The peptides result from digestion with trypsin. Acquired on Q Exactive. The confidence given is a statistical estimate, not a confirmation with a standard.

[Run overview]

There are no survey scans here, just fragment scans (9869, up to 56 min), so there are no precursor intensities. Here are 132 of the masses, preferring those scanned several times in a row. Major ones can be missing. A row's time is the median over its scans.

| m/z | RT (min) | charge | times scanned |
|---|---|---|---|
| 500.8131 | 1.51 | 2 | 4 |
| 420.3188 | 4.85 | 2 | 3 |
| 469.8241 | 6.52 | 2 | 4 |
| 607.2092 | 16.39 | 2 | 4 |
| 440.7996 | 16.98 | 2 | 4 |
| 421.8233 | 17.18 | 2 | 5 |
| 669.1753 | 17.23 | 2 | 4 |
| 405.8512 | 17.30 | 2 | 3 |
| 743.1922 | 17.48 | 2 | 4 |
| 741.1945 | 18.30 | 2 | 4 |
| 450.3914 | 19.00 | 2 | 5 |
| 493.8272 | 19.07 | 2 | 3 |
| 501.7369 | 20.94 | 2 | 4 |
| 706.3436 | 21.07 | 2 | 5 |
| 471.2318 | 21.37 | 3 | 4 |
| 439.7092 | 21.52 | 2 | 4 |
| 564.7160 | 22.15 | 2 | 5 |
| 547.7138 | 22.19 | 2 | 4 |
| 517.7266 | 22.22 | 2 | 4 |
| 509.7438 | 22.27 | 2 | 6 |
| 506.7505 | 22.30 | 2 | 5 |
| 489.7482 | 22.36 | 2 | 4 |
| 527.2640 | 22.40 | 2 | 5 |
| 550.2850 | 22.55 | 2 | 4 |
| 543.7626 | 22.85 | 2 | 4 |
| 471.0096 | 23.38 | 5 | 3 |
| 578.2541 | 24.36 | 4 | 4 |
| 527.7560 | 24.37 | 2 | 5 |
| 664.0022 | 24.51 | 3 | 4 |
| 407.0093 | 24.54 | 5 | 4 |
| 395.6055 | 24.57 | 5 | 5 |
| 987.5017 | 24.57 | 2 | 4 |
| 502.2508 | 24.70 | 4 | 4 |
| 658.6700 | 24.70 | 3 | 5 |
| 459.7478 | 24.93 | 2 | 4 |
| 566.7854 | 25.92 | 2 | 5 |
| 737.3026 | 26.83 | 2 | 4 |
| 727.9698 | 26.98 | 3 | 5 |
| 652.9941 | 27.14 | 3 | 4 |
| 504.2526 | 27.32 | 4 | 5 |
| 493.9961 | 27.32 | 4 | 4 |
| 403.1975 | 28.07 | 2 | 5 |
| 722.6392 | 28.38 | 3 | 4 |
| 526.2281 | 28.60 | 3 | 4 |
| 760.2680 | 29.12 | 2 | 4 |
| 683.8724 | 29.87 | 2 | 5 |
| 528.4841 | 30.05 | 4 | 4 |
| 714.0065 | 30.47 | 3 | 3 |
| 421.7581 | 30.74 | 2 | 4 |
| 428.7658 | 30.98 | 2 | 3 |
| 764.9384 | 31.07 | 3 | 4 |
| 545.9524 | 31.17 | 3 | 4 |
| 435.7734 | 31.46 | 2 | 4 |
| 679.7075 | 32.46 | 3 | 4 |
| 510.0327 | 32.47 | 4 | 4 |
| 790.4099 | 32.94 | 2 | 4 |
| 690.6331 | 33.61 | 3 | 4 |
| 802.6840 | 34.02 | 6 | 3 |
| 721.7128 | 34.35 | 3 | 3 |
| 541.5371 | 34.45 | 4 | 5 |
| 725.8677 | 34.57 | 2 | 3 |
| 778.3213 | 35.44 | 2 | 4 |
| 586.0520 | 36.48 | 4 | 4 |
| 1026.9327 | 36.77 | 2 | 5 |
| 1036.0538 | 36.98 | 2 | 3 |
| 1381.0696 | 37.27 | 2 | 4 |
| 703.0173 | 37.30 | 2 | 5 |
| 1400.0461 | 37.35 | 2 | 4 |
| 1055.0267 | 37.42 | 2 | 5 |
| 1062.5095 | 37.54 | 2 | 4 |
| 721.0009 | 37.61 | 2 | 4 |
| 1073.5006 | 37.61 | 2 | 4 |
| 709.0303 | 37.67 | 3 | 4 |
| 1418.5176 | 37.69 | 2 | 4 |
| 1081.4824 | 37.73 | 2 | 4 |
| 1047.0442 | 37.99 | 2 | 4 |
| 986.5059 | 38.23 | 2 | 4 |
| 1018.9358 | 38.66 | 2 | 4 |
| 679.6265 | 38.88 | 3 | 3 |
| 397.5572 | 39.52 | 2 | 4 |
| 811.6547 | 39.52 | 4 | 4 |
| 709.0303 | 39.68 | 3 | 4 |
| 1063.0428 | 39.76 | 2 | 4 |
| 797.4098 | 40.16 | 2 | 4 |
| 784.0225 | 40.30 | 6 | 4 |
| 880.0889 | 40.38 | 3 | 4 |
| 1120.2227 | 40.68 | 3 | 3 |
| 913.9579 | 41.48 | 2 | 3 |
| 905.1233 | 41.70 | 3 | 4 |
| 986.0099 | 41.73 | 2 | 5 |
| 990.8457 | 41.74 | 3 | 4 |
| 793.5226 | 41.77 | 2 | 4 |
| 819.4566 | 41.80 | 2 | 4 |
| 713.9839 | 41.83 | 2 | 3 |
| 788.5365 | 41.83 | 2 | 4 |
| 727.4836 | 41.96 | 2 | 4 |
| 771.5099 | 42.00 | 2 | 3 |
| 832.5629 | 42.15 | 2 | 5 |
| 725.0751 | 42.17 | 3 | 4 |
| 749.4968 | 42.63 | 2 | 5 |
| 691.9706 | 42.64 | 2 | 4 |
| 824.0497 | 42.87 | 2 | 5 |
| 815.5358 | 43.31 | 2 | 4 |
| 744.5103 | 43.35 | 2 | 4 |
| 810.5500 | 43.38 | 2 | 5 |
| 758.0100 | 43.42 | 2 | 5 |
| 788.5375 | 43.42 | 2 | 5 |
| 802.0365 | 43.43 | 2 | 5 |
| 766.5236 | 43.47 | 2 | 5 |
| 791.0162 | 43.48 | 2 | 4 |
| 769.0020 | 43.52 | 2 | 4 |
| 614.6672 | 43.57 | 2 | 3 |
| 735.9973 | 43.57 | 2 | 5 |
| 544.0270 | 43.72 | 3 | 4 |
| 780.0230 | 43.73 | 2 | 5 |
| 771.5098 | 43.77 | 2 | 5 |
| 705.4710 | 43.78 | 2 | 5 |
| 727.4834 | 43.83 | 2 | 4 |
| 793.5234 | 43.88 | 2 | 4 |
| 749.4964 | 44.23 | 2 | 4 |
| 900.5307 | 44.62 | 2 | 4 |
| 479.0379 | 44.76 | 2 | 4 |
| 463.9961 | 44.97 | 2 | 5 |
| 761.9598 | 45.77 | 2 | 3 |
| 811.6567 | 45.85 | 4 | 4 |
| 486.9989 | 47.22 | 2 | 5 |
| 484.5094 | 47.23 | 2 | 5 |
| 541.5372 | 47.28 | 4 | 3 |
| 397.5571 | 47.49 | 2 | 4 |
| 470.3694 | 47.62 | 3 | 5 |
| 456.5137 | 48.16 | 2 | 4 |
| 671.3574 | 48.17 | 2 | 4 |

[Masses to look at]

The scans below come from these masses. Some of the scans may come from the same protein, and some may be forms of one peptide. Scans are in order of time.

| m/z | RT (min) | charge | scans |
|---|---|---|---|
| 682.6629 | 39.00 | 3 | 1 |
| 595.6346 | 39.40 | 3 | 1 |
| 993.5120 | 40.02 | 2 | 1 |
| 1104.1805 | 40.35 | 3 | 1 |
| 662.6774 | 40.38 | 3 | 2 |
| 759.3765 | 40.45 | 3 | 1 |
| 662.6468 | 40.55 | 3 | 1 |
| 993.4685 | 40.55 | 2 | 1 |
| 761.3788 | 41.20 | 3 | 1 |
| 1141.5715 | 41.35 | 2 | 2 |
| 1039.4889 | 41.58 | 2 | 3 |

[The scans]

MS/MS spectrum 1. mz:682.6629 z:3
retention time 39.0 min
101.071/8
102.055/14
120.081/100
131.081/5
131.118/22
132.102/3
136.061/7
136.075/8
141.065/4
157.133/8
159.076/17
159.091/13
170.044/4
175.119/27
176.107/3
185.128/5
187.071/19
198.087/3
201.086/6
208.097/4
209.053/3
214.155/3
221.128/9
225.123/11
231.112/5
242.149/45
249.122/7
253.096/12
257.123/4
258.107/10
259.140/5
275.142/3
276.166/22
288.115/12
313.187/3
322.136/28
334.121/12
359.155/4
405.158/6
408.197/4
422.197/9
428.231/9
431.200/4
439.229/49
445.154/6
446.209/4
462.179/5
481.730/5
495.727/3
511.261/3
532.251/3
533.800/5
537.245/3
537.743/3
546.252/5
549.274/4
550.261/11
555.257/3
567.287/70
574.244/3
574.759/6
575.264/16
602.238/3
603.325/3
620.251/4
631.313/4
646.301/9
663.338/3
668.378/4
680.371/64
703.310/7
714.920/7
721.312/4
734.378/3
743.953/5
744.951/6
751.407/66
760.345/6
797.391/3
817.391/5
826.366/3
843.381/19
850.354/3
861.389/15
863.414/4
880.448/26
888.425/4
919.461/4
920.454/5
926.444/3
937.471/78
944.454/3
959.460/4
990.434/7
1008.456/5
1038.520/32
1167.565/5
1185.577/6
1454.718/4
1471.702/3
Possible identities:
1. LQWM(+15.99)AGGTFTGEALQYTR (very strong, 99%)
Peaks accounted for: y1 +R = 175.12 | y2 +T = 276.17 | y3 +Y = 439.23 | y4 +Q = 567.29 | y5 +L = 680.37 | y6 +A = 751.41 | y7 +E = 880.45 | y8 +G = 937.47 | y9 +T = 1038.52 | y10 +F = 1185.58 | y14 = 1471.70 | b2 +LQ = 242.15 | b3 +W = 428.23 | b4 +M(+15.99) = 575.26 | b5 +A = 646.30 | b7 +GG = 760.35 | b8 +T = 861.39 | b9 +F = 1008.46 | y2-NH3 = 259.14 | y4-H2O = 549.27 | y4-NH3 = 550.26 | y4-H2O 2+ = 275.14 | y5-NH3 = 663.34 | y6-NH3 = 734.38 | y8-H2O = 919.46 | b2-NH3 = 225.12 | b4-CH4SO = 511.26 | b8-CH4SO = 797.39 | b8-H2O = 843.38 | b9-CH4SO = 944.45 | a2 = 214.16 | int. GT-CO = 131.08 | int. GT-H2O = 141.07 | int. AL-CO = 157.13 | int. GT = 159.08 | int. AL = 185.13 | int. GE = 187.07 | int. EA = 201.09 | int. TF-CO = 221.13 | int. TF-H2O = 231.11 | int. TF = 249.12 | int. GEA = 258.11 | int. ALQ = 313.19 | int. WM(+15.99) = 334.12 | int. TGEA = 359.16 | int. WM(+15.99)A = 405.16 | int. QWM(+15.99) = 462.18 | immonium Q = 101.07 | immonium E = 102.06 | immonium F = 120.08 | immonium Y = 136.08 | immonium W = 159.09

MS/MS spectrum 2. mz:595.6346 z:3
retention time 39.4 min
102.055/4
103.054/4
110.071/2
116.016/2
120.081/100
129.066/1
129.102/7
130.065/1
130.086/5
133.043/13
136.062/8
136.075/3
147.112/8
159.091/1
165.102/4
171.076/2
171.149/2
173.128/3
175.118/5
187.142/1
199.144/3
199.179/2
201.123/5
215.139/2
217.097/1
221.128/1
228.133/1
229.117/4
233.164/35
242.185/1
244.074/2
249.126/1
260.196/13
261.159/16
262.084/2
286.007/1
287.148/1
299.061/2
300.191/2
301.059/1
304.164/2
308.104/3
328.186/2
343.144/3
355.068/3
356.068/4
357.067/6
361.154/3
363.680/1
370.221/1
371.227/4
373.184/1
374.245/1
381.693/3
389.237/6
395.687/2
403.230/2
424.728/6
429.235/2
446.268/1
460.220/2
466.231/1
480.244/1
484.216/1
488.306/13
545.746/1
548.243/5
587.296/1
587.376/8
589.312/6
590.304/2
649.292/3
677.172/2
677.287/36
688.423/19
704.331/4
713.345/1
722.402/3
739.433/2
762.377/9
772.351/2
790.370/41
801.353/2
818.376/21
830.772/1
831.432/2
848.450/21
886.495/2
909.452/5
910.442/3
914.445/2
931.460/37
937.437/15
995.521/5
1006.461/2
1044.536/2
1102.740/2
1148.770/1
Possible identities:
1. FRDEELFC(+57.02)TVVELK (very strong, 99%)
Peaks accounted for: y1 +K = 147.11 | y2 +L = 260.20 | y3 +E = 389.24 | y4 +V = 488.31 | y5 +V = 587.38 | y6 +T = 688.42 | y7 +C(+57.02) = 848.45 | y7 2+ = 424.73 | y8 +F = 995.52 | b4 = 548.24 | b5 +E = 677.29 | b6 +L = 790.37 | b6 2+ = 395.69 | b7 +F = 937.44 | b10 2+ +C(+57.02)TV = 649.29 | y1-H2O = 129.10 | y1-NH3 = 130.09 | y2-H2O = 242.19 | y3-H2O = 371.23 | y7-NH3 = 831.43 | b2-NH3 = 287.15 | b6-H2O = 772.35 | b7-H2O 2+ = 460.22 | a6 = 762.38 | int. VV-CO = 171.15 | int. TV-CO = 173.13 | int. VV = 199.14 | int. TV = 201.12 | int. VE = 229.12 | int. LF-CO = 233.16 | int. C(+57.02)T-H2O = 244.07 | int. LF = 261.16 | int. C(+57.02)T = 262.08 | int. TVV = 300.19 | int. FC(+57.02) = 308.10 | int. VVE = 328.19 | int. C(+57.02)TV-H2O = 343.14 | int. C(+57.02)TV = 361.15 | int. TVVE = 429.24 | immonium E = 102.06 | immonium F = 120.08 | immonium C(cam) = 133.04

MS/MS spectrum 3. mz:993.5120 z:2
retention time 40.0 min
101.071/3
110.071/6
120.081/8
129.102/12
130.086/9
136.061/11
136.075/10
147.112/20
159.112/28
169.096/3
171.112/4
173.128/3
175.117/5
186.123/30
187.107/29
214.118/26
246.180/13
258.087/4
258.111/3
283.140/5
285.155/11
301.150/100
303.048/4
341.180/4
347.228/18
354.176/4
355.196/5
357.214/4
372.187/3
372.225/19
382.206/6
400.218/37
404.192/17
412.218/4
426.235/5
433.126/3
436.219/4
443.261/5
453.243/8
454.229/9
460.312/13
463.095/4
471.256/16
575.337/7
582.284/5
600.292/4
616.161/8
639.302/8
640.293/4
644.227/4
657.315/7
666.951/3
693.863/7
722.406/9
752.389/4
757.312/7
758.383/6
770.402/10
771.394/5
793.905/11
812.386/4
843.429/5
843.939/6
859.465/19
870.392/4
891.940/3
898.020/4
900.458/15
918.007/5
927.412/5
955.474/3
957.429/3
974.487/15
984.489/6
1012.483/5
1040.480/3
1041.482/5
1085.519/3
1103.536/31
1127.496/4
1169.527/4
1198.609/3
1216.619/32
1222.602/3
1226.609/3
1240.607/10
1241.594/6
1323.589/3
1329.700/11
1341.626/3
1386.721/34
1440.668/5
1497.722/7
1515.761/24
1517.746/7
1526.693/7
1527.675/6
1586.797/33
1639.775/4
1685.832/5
Possible identities:
1. SVNVAEGLIEDHFDITVK (very strong, 99%)
Peaks accounted for: y1 +K = 147.11 | y2 +V = 246.18 | y3 +T = 347.23 | y4 +I = 460.31 | y5 +D = 575.34 | y6 +F = 722.41 | y7 +H = 859.47 | y8 +D = 974.49 | y9 +E = 1103.54 | y10 +I = 1216.62 | y11 +L = 1329.70 | y12 +G = 1386.72 | y12 2+ = 693.86 | y13 +E = 1515.76 | y13 2+ = 758.38 | y14 +A = 1586.80 | y14 2+ = 793.91 | y15 2+ +V = 843.43 | y16 2+ +N = 900.46 | b2 +SV = 187.11 | b3 +N = 301.15 | b4 +V = 400.22 | b5 +A = 471.26 | b6 +E = 600.29 | b7 +G = 657.32 | b8 +L = 770.40 | b14 = 1526.69 | b15 +I = 1639.78 | y1-H2O = 129.10 | y1-NH3 = 130.09 | y9-H2O = 1085.52 | y10-H2O = 1198.61 | y16-NH3 2+ = 891.94 | b2-H2O = 169.10 | b3-H2O = 283.14 | b4-H2O = 382.21 | b5-H2O = 453.24 | b5-NH3 = 454.23 | b6-H2O = 582.28 | b7-H2O = 639.30 | b7-NH3 = 640.29 | b8-H2O = 752.39 | a2 = 159.11 | a4 = 372.23 | a5 = 443.26 | int. VA = 171.11 | int. VN-CO = 186.12 | int. VN = 214.12 | int. NVA = 285.16 | immonium H = 110.07 | immonium F = 120.08

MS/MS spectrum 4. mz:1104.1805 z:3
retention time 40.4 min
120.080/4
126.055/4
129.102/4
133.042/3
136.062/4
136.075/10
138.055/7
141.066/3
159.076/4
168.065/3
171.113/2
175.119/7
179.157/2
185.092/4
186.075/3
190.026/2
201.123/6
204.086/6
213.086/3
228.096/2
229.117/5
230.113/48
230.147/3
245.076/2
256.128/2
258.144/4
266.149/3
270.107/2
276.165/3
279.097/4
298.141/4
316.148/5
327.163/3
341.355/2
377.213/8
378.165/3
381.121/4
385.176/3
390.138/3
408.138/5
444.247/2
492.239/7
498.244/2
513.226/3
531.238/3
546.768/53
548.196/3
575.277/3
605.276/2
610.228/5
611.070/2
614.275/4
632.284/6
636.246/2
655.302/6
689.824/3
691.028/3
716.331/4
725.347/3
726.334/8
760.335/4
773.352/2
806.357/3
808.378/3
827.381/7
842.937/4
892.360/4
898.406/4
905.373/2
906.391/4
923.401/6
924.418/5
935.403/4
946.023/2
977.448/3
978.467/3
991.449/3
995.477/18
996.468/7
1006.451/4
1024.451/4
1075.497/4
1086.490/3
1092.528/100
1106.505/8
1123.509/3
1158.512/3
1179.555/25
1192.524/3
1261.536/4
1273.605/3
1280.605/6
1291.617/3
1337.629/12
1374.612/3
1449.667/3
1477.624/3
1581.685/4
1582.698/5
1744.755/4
Possible identities:
1. DLSSQTQYTVSVSAVYDEGTSPPATAYDTTR (very strong, 99%)
Peaks accounted for: y1 +R = 175.12 | y2 +T = 276.17 | y3 +T = 377.21 | y4 +D = 492.24 | y5 +Y = 655.30 | y6 +A = 726.33 | y7 +T = 827.38 | y9 +PA = 995.48 | y9 2+ = 498.24 | y10 +P = 1092.53 | y10 2+ = 546.77 | y11 +S = 1179.56 | y12 +T = 1280.61 | y13 +G = 1337.63 | y15 +DE = 1581.69 | y16 +Y = 1744.76 | b2 +DL = 229.12 | b3 +S = 316.15 | b5 +SQ = 531.24 | b6 +T = 632.28 | b7 +Q = 760.34 | b8 +Y = 923.40 | b9 +T = 1024.45 | b10 +V = 1123.51 | y10-NH3 = 1075.50 | b3-H2O = 298.14 | b5-H2O = 513.23 | b6-H2O = 614.28 | b9-H2O = 1006.45 | b10-NH3 = 1106.51 | b12-H2O = 1291.62 | b14-H2O = 1449.67 | a2 = 201.12 | int. SA-H2O = 141.07 | int. SA = 159.08 | int. AV = 171.11 | int. SP = 185.09 | int. QT = 230.11 | int. DE = 245.08 | int. VSA = 258.14 | int. PPA = 266.15 | int. YD = 279.10 | int. VYD = 378.17 | int. YDE = 408.14 | immonium Y = 136.08 | y15 isotope = 1582.70

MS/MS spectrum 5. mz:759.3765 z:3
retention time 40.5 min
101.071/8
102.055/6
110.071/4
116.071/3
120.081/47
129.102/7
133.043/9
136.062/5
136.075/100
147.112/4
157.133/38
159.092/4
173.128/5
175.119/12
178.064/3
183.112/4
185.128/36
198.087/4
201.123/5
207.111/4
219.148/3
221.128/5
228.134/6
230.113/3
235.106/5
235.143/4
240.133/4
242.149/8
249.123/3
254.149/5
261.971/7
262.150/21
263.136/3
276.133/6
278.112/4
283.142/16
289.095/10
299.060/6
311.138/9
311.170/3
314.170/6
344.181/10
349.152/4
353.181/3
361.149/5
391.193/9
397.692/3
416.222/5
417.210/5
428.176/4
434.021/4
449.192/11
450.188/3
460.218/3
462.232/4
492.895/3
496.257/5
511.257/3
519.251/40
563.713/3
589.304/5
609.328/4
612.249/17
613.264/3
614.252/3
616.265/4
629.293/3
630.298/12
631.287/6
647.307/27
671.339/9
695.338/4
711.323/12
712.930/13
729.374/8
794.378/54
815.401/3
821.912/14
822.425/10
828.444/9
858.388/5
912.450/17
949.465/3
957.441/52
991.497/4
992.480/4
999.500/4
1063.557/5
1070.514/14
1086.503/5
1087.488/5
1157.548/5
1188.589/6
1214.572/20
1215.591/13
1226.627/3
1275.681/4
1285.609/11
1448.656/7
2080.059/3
Possible identities:
1. ALESTGAVVYAGSLYFQGAESR (very strong, 99%)
Peaks accounted for: y1 +R = 175.12 | y2 +S = 262.15 | y3 +E = 391.19 | y4 +A = 462.23 | y5 +G = 519.25 | y6 +Q = 647.31 | y7 +F = 794.38 | y7 2+ = 397.69 | y8 +Y = 957.44 | y9 +L = 1070.51 | y10 +S = 1157.55 | y11 +G = 1214.57 | y12 +A = 1285.61 | y13 +Y = 1448.66 | b2 +AL = 185.13 | b3 +E = 314.17 | b7 = 630.30 | b8 +V = 729.37 | b9 +V = 828.44 | b10 +Y = 991.50 | y6-H2O = 629.29 | y15-NH3 2+ = 815.40 | b13-H2O = 1188.59 | a2 = 157.13 | int. SL-CO = 173.13 | int. SL-H2O = 183.11 | int. SL = 201.12 | int. YA-CO = 207.11 | int. GAV = 228.13 | int. TGA = 230.11 | int. YA = 235.11 | int. VY-CO = 235.14 | int. VY = 263.14 | int. FQ = 276.13 | int. YF-CO = 283.14 | int. YF = 311.14 | int. SLYF = 511.26 | immonium Q = 101.07 | immonium E = 102.06 | immonium F = 120.08 | immonium Y = 136.08

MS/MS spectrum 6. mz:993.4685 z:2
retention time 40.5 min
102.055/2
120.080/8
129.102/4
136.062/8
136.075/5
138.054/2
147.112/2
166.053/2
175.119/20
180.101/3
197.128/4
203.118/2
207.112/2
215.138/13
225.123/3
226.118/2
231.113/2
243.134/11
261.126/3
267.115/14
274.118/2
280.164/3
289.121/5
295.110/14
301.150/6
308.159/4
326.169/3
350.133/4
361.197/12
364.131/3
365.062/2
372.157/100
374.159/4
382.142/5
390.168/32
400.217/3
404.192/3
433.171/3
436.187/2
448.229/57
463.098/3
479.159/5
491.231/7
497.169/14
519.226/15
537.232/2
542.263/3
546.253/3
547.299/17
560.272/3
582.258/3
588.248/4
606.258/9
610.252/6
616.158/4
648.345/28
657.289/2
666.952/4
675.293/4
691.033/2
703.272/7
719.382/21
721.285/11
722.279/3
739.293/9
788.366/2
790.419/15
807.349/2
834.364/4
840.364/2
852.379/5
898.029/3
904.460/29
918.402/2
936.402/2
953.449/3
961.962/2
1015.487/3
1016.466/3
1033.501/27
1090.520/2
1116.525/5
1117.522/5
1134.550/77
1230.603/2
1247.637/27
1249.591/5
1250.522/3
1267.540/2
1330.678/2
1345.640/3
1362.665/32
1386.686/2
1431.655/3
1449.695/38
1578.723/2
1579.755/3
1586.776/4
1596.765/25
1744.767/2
Possible identities:
1. EIM(+15.99)FSDITENAATVSWR (very strong, 99%)
Peaks accounted for: y1 +R = 175.12 | y2 +W = 361.20 | y3 +S = 448.23 | y4 +V = 547.30 | y5 +T = 648.35 | y6 +A = 719.38 | y7 +A = 790.42 | y8 +N = 904.46 | y9 +E = 1033.50 | y10 +T = 1134.55 | y11 +I = 1247.64 | y12 +D = 1362.67 | y13 +S = 1449.70 | y14 +F = 1596.77 | b2 +EI = 243.13 | b3 +M(+15.99) = 390.17 | b4 +F = 537.23 | b6 +SD = 739.29 | b7 +I = 852.38 | b11 = 1267.54 | y9-H2O = 1015.49 | y10-NH3 = 1117.52 | y11-NH3 = 1230.60 | y12-NH3 = 1345.64 | b2-H2O = 225.12 | b3-CH4SO = 326.17 | b3-H2O = 372.16 | b4-H2O = 519.23 | b5-CH4SO = 560.27 | b5-H2O = 606.26 | b6-CH4SO = 675.29 | b6-H2O = 721.29 | b7-H2O = 834.36 | b11-NH3 = 1250.52 | a1 = 102.06 | a2 = 215.14 | int. IM(+15.99) = 261.13 | int. M(+15.99)F-CO = 267.12 | int. SW = 274.12 | int. M(+15.99)F = 295.11 | int. FSD = 350.13 | int. M(+15.99)FS-H2O = 364.13 | int. M(+15.99)FS = 382.14 | int. M(+15.99)FSD = 497.17 | immonium F = 120.08

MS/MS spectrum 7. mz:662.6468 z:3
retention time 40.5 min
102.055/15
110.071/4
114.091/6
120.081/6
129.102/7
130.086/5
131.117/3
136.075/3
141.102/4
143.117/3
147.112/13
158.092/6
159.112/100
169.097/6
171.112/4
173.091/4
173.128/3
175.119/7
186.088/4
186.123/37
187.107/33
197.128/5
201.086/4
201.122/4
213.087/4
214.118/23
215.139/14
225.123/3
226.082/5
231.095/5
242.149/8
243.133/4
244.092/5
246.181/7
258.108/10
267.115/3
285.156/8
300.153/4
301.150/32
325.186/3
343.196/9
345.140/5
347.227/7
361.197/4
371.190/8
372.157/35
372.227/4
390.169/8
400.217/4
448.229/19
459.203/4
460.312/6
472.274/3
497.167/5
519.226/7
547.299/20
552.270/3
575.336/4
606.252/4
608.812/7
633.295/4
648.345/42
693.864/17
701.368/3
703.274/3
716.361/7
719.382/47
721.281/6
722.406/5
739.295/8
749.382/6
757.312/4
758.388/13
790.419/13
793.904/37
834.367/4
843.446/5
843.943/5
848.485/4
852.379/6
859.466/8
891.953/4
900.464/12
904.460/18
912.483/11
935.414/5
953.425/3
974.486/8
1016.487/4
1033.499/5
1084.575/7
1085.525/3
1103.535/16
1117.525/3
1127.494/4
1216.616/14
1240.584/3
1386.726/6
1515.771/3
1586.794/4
The same neutral mass as scan 6, in a different charge state and at about the same time. Shared peaks include that scan's y2, y3, y4, y5, y6, y7, y8 and y9.
Possible identities:
1. EIM(+15.99)FSDITENAATVSWR (very strong, 99%)
Peaks accounted for: y1 +R = 175.12 | y2 +W = 361.20 | y3 +S = 448.23 | y4 +V = 547.30 | y5 +T = 648.35 | y6 +A = 719.38 | y7 +A = 790.42 | y8 +N = 904.46 | y9 +E = 1033.50 | b2 +EI = 243.13 | b3 +M(+15.99) = 390.17 | b6 +FSD = 739.30 | b7 +I = 852.38 | b8 +T = 953.43 | y1-NH3 = 158.09 | y6-H2O = 701.37 | y9-NH3 = 1016.49 | y10-NH3 = 1117.53 | b2-H2O = 225.12 | b3-H2O = 372.16 | b4-H2O = 519.23 | b5-H2O = 606.25 | b6-H2O = 721.28 | b7-H2O = 834.37 | b8-H2O = 935.41 | a1 = 102.06 | a2 = 215.14 | int. AATV = 343.20 | int. TEN = 345.14 | int. M(+15.99)FSD = 497.17 | immonium F = 120.08
Likely interfering peptide: SVNVAEGLIEDHFDITVK (3+, m/z 662.68): y1 = 147.11 | b2 = 187.11 | y2 = 246.18 | b3 = 301.15 | y3 = 347.23 | b4 = 400.22 | y4 = 460.31 | y5 = 575.34 | y6 = 722.41 | y7 = 859.47 | y8 = 974.49 | y9 = 1103.54 | y10 = 1216.62 | y12 = 1386.73 | y13 = 1515.77 | y14 = 1586.79

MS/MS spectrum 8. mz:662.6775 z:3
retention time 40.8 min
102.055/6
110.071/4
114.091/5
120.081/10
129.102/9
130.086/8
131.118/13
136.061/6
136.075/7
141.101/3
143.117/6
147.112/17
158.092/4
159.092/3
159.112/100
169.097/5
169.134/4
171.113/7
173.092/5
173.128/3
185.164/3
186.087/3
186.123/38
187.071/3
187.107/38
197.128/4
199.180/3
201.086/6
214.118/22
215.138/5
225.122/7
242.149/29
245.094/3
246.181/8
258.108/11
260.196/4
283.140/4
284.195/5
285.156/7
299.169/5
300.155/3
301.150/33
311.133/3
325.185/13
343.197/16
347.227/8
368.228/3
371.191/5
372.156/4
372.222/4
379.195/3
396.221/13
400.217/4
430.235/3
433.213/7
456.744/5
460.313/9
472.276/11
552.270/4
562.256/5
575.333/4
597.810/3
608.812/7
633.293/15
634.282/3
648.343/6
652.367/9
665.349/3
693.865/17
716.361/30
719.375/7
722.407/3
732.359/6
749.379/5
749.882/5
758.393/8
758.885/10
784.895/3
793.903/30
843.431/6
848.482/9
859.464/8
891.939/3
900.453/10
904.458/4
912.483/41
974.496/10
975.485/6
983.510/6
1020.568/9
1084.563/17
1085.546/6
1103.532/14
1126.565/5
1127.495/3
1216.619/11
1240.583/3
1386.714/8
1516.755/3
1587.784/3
The same neutral mass as scan 3, in a different charge state. Recurring here: scan 3's y9, y10, y12, y12 2+, y13 2+, y14 2+, y15 2+ and y16 2+.
Possible identities:
1. SVNVAEGLIEDHFDITVK (very strong, 99%)
Peaks accounted for: y1 +K = 147.11 | y2 +V = 246.18 | y3 +T = 347.23 | y4 +I = 460.31 | y5 +D = 575.33 | y6 +F = 722.41 | y7 +H = 859.46 | y7 2+ = 430.24 | y8 +D = 974.50 | y9 +E = 1103.53 | y9 2+ = 552.27 | y10 +I = 1216.62 | y10 2+ = 608.81 | y11 2+ +L = 665.35 | y12 +G = 1386.71 | y12 2+ = 693.87 | y13 2+ +E = 758.39 | y14 2+ +A = 793.90 | y15 2+ +V = 843.43 | y16 2+ +N = 900.45 | b2 +SV = 187.11 | b3 +N = 301.15 | b4 +V = 400.22 | y1-H2O = 129.10 | y1-NH3 = 130.09 | y13-H2O 2+ = 749.38 | y14-H2O 2+ = 784.90 | y16-NH3 2+ = 891.94 | b2-H2O = 169.10 | b3-H2O = 283.14 | a2 = 159.11 | a4 = 372.22 | int. VA-CO = 143.12 | int. VA = 171.11 | int. AE-CO = 173.09 | int. VN-CO = 186.12 | int. EG = 187.07 | int. IT-H2O = 197.13 | int. AE = 201.09 | int. VN = 214.12 | int. IT = 215.14 | int. AEG = 258.11 | int. GLI = 284.20 | int. NVA = 285.16 | int. VAE = 300.16 | int. AEGL = 371.19 | immonium E = 102.06 | immonium H = 110.07 | immonium F = 120.08 | y13-H2O 2+ isotope = 749.88
Likely interfering peptide: LQTAPVPM(+15.99)PDLK (2+, m/z 663.36): b2 = 242.15 | y2 = 260.20 | b3 = 343.20 | y4 = 472.28 | y6 = 716.36 | y8 = 912.48 | y10 = 1084.56

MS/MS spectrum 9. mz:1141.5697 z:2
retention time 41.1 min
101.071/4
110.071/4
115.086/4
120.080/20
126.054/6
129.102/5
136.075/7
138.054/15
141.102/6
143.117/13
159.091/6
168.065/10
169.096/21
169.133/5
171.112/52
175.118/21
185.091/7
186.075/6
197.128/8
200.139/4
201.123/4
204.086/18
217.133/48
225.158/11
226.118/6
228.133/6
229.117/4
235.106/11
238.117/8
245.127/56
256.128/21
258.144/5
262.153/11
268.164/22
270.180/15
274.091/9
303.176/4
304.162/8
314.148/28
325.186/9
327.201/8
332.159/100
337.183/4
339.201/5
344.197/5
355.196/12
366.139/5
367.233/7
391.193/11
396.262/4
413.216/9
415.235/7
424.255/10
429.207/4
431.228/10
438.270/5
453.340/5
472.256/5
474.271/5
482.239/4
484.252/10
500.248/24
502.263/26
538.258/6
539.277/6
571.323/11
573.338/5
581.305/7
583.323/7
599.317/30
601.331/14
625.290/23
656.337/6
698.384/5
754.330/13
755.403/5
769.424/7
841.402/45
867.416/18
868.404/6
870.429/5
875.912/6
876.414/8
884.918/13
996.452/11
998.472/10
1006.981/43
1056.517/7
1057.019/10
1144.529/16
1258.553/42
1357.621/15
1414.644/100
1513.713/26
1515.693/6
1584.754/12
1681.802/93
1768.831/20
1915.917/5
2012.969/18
Possible identities:
1. VAVPFSPAVGVDFELESFSER (very strong, 99%)
Peaks accounted for: y1 +R = 175.12 | y2 +E = 304.16 | y3 +S = 391.19 | y4 +F = 538.26 | y5 +S = 625.29 | y6 +E = 754.33 | y7 +L = 867.42 | y8 +E = 996.45 | y10 +DF = 1258.55 | y11 +V = 1357.62 | y12 +G = 1414.64 | y13 +V = 1513.71 | y14 +A = 1584.75 | y15 +P = 1681.80 | y15 2+ = 841.40 | y16 +S = 1768.83 | y16 2+ = 884.92 | y17 +F = 1915.92 | y18 +P = 2012.97 | y18 2+ = 1006.98 | y19 2+ +V = 1056.52 | b2 +VA = 171.11 | b3 +V = 270.18 | b4 +P = 367.23 | b6 +FS = 601.33 | b7 +P = 698.38 | b8 +A = 769.42 | y16-H2O 2+ = 875.91 | y16-NH3 2+ = 876.41 | y18-NH3 2+ = 998.47 | b6-H2O = 583.32 | a2 = 143.12 | a6 = 573.34 | int. PA-CO = 141.10 | int. PA = 169.10 | int. VP-CO = 169.13 | int. SP = 185.09 | int. VP = 197.13 | int. PF-CO = 217.13 | int. AVG = 228.13 | int. FS = 235.11 | int. SPA-H2O = 238.12 | int. PF = 245.13 | int. SPA = 256.13 | int. AVP = 268.16 | int. PFS-H2O = 314.15 | int. PAVG = 325.19 | int. AVGV = 327.20 | int. PFS = 332.16 | int. VPF = 344.20 | int. SPAV = 355.20 | int. AVPF = 415.24 | int. PAVGV = 424.26 | int. VPFS = 431.23 | int. PFSPA = 500.25 | int. PAVGVD = 539.28 | int. PFSPAV = 599.32 | immonium F = 120.08 | y19 2+ isotope = 1057.02

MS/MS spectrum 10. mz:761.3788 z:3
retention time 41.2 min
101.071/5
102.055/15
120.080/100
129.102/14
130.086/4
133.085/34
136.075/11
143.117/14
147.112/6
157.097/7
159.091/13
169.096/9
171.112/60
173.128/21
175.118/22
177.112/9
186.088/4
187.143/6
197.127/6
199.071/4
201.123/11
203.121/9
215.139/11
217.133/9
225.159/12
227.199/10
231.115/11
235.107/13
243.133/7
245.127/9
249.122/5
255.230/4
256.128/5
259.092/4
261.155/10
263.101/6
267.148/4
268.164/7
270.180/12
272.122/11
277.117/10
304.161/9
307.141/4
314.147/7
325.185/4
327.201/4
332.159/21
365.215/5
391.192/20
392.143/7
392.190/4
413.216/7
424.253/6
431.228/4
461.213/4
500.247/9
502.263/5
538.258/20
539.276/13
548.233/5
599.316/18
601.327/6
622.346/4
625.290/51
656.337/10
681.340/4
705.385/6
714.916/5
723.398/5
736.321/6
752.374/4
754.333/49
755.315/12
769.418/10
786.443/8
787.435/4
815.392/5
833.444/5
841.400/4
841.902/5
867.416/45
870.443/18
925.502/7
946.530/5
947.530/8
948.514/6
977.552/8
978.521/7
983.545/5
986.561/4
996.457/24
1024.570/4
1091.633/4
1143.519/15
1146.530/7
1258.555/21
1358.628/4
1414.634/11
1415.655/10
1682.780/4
The same neutral mass as scan 9, at another charge and at about the same time. Recurring here: that scan's y4, y5, y6, y7, y8, y10, y12 and y15 2+.
Possible identities:
1. VAVPFSPAVGVDFELESFSER (very strong, 99%)
Peaks accounted for: y1 +R = 175.12 | y2 +E = 304.16 | y3 +S = 391.19 | y4 +F = 538.26 | y5 +S = 625.29 | y6 +E = 754.33 | y7 +L = 867.42 | y8 +E = 996.46 | y9 +F = 1143.52 | y10 +D = 1258.56 | y12 +GV = 1414.63 | y15 2+ +PAV = 841.40 | b2 +VA = 171.11 | b3 +V = 270.18 | b6 +PFS = 601.33 | b8 +PA = 769.42 | b10 +VG = 925.50 | b11 +V = 1024.57 | y6-H2O = 736.32 | a2 = 143.12 | int. VG-CO = 129.10 | int. VG = 157.10 | int. PA = 169.10 | int. VP = 197.13 | int. EL-CO = 215.14 | int. PF-CO = 217.13 | int. FS = 235.11 | int. EL = 243.13 | int. PF = 245.13 | int. FE-CO = 249.12 | int. SPA = 256.13 | int. DF = 263.10 | int. AVP = 268.16 | int. GVD = 272.12 | int. FE = 277.12 | int. PFS-H2O = 314.15 | int. PAVG = 325.19 | int. AVGV = 327.20 | int. PFS = 332.16 | int. DFE = 392.14 | int. PAVGV = 424.25 | int. VPFS = 431.23 | int. PFSPA = 500.25 | int. PAVGVD = 539.28 | int. PFSPAV = 599.32 | immonium E = 102.06 | immonium F = 120.08 | y15 2+ isotope = 841.90

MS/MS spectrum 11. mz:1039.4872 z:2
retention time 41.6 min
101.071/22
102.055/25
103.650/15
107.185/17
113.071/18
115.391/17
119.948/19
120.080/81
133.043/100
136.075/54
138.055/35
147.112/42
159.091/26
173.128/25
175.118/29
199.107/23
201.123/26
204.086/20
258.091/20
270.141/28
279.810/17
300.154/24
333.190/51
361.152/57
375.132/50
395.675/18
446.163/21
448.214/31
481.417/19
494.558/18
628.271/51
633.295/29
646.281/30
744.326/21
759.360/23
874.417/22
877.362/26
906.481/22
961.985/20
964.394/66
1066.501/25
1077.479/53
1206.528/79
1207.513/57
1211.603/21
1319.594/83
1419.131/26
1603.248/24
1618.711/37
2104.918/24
Possible identities:
1. SLC(+57.02)VDALIELSDENADWK (very strong, 99%)
Peaks accounted for: y1 +K = 147.11 | y2 +W = 333.19 | y3 +D = 448.21 | y5 +NA = 633.30 | y7 +DE = 877.36 | y8 +S = 964.39 | y9 +L = 1077.48 | y10 +E = 1206.53 | y11 +I = 1319.59 | b2 +SL = 201.12 | b3 +C(+57.02) = 361.15 | b6 +VDA = 646.28 | b7 +L = 759.36 | y6-H2O = 744.33 | b6-H2O = 628.27 | a2 = 173.13 | int. DAL = 300.15 | int. C(+57.02)VD = 375.13 | immonium E = 102.06 | immonium C(cam) = 133.04 | immonium W = 159.09

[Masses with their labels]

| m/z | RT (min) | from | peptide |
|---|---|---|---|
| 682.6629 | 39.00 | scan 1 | LQWM(+15.99)AGGTFTGEALQYTR |
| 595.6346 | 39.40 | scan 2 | FRDEELFC(+57.02)TVVELK |
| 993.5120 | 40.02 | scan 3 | SVNVAEGLIEDHFDITVK |
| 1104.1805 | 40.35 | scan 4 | DLSSQTQYTVSVSAVYDEGTSPPATAYDTTR |
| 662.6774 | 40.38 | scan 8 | SVNVAEGLIEDHFDITVK |
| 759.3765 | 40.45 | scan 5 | ALESTGAVVYAGSLYFQGAESR |
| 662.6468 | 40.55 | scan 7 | EIM(+15.99)FSDITENAATVSWR |
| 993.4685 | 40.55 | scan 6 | EIM(+15.99)FSDITENAATVSWR |
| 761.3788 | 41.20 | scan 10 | VAVPFSPAVGVDFELESFSER |
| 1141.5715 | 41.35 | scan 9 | VAVPFSPAVGVDFELESFSER |
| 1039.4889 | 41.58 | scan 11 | SLC(+57.02)VDALIELSDENADWK |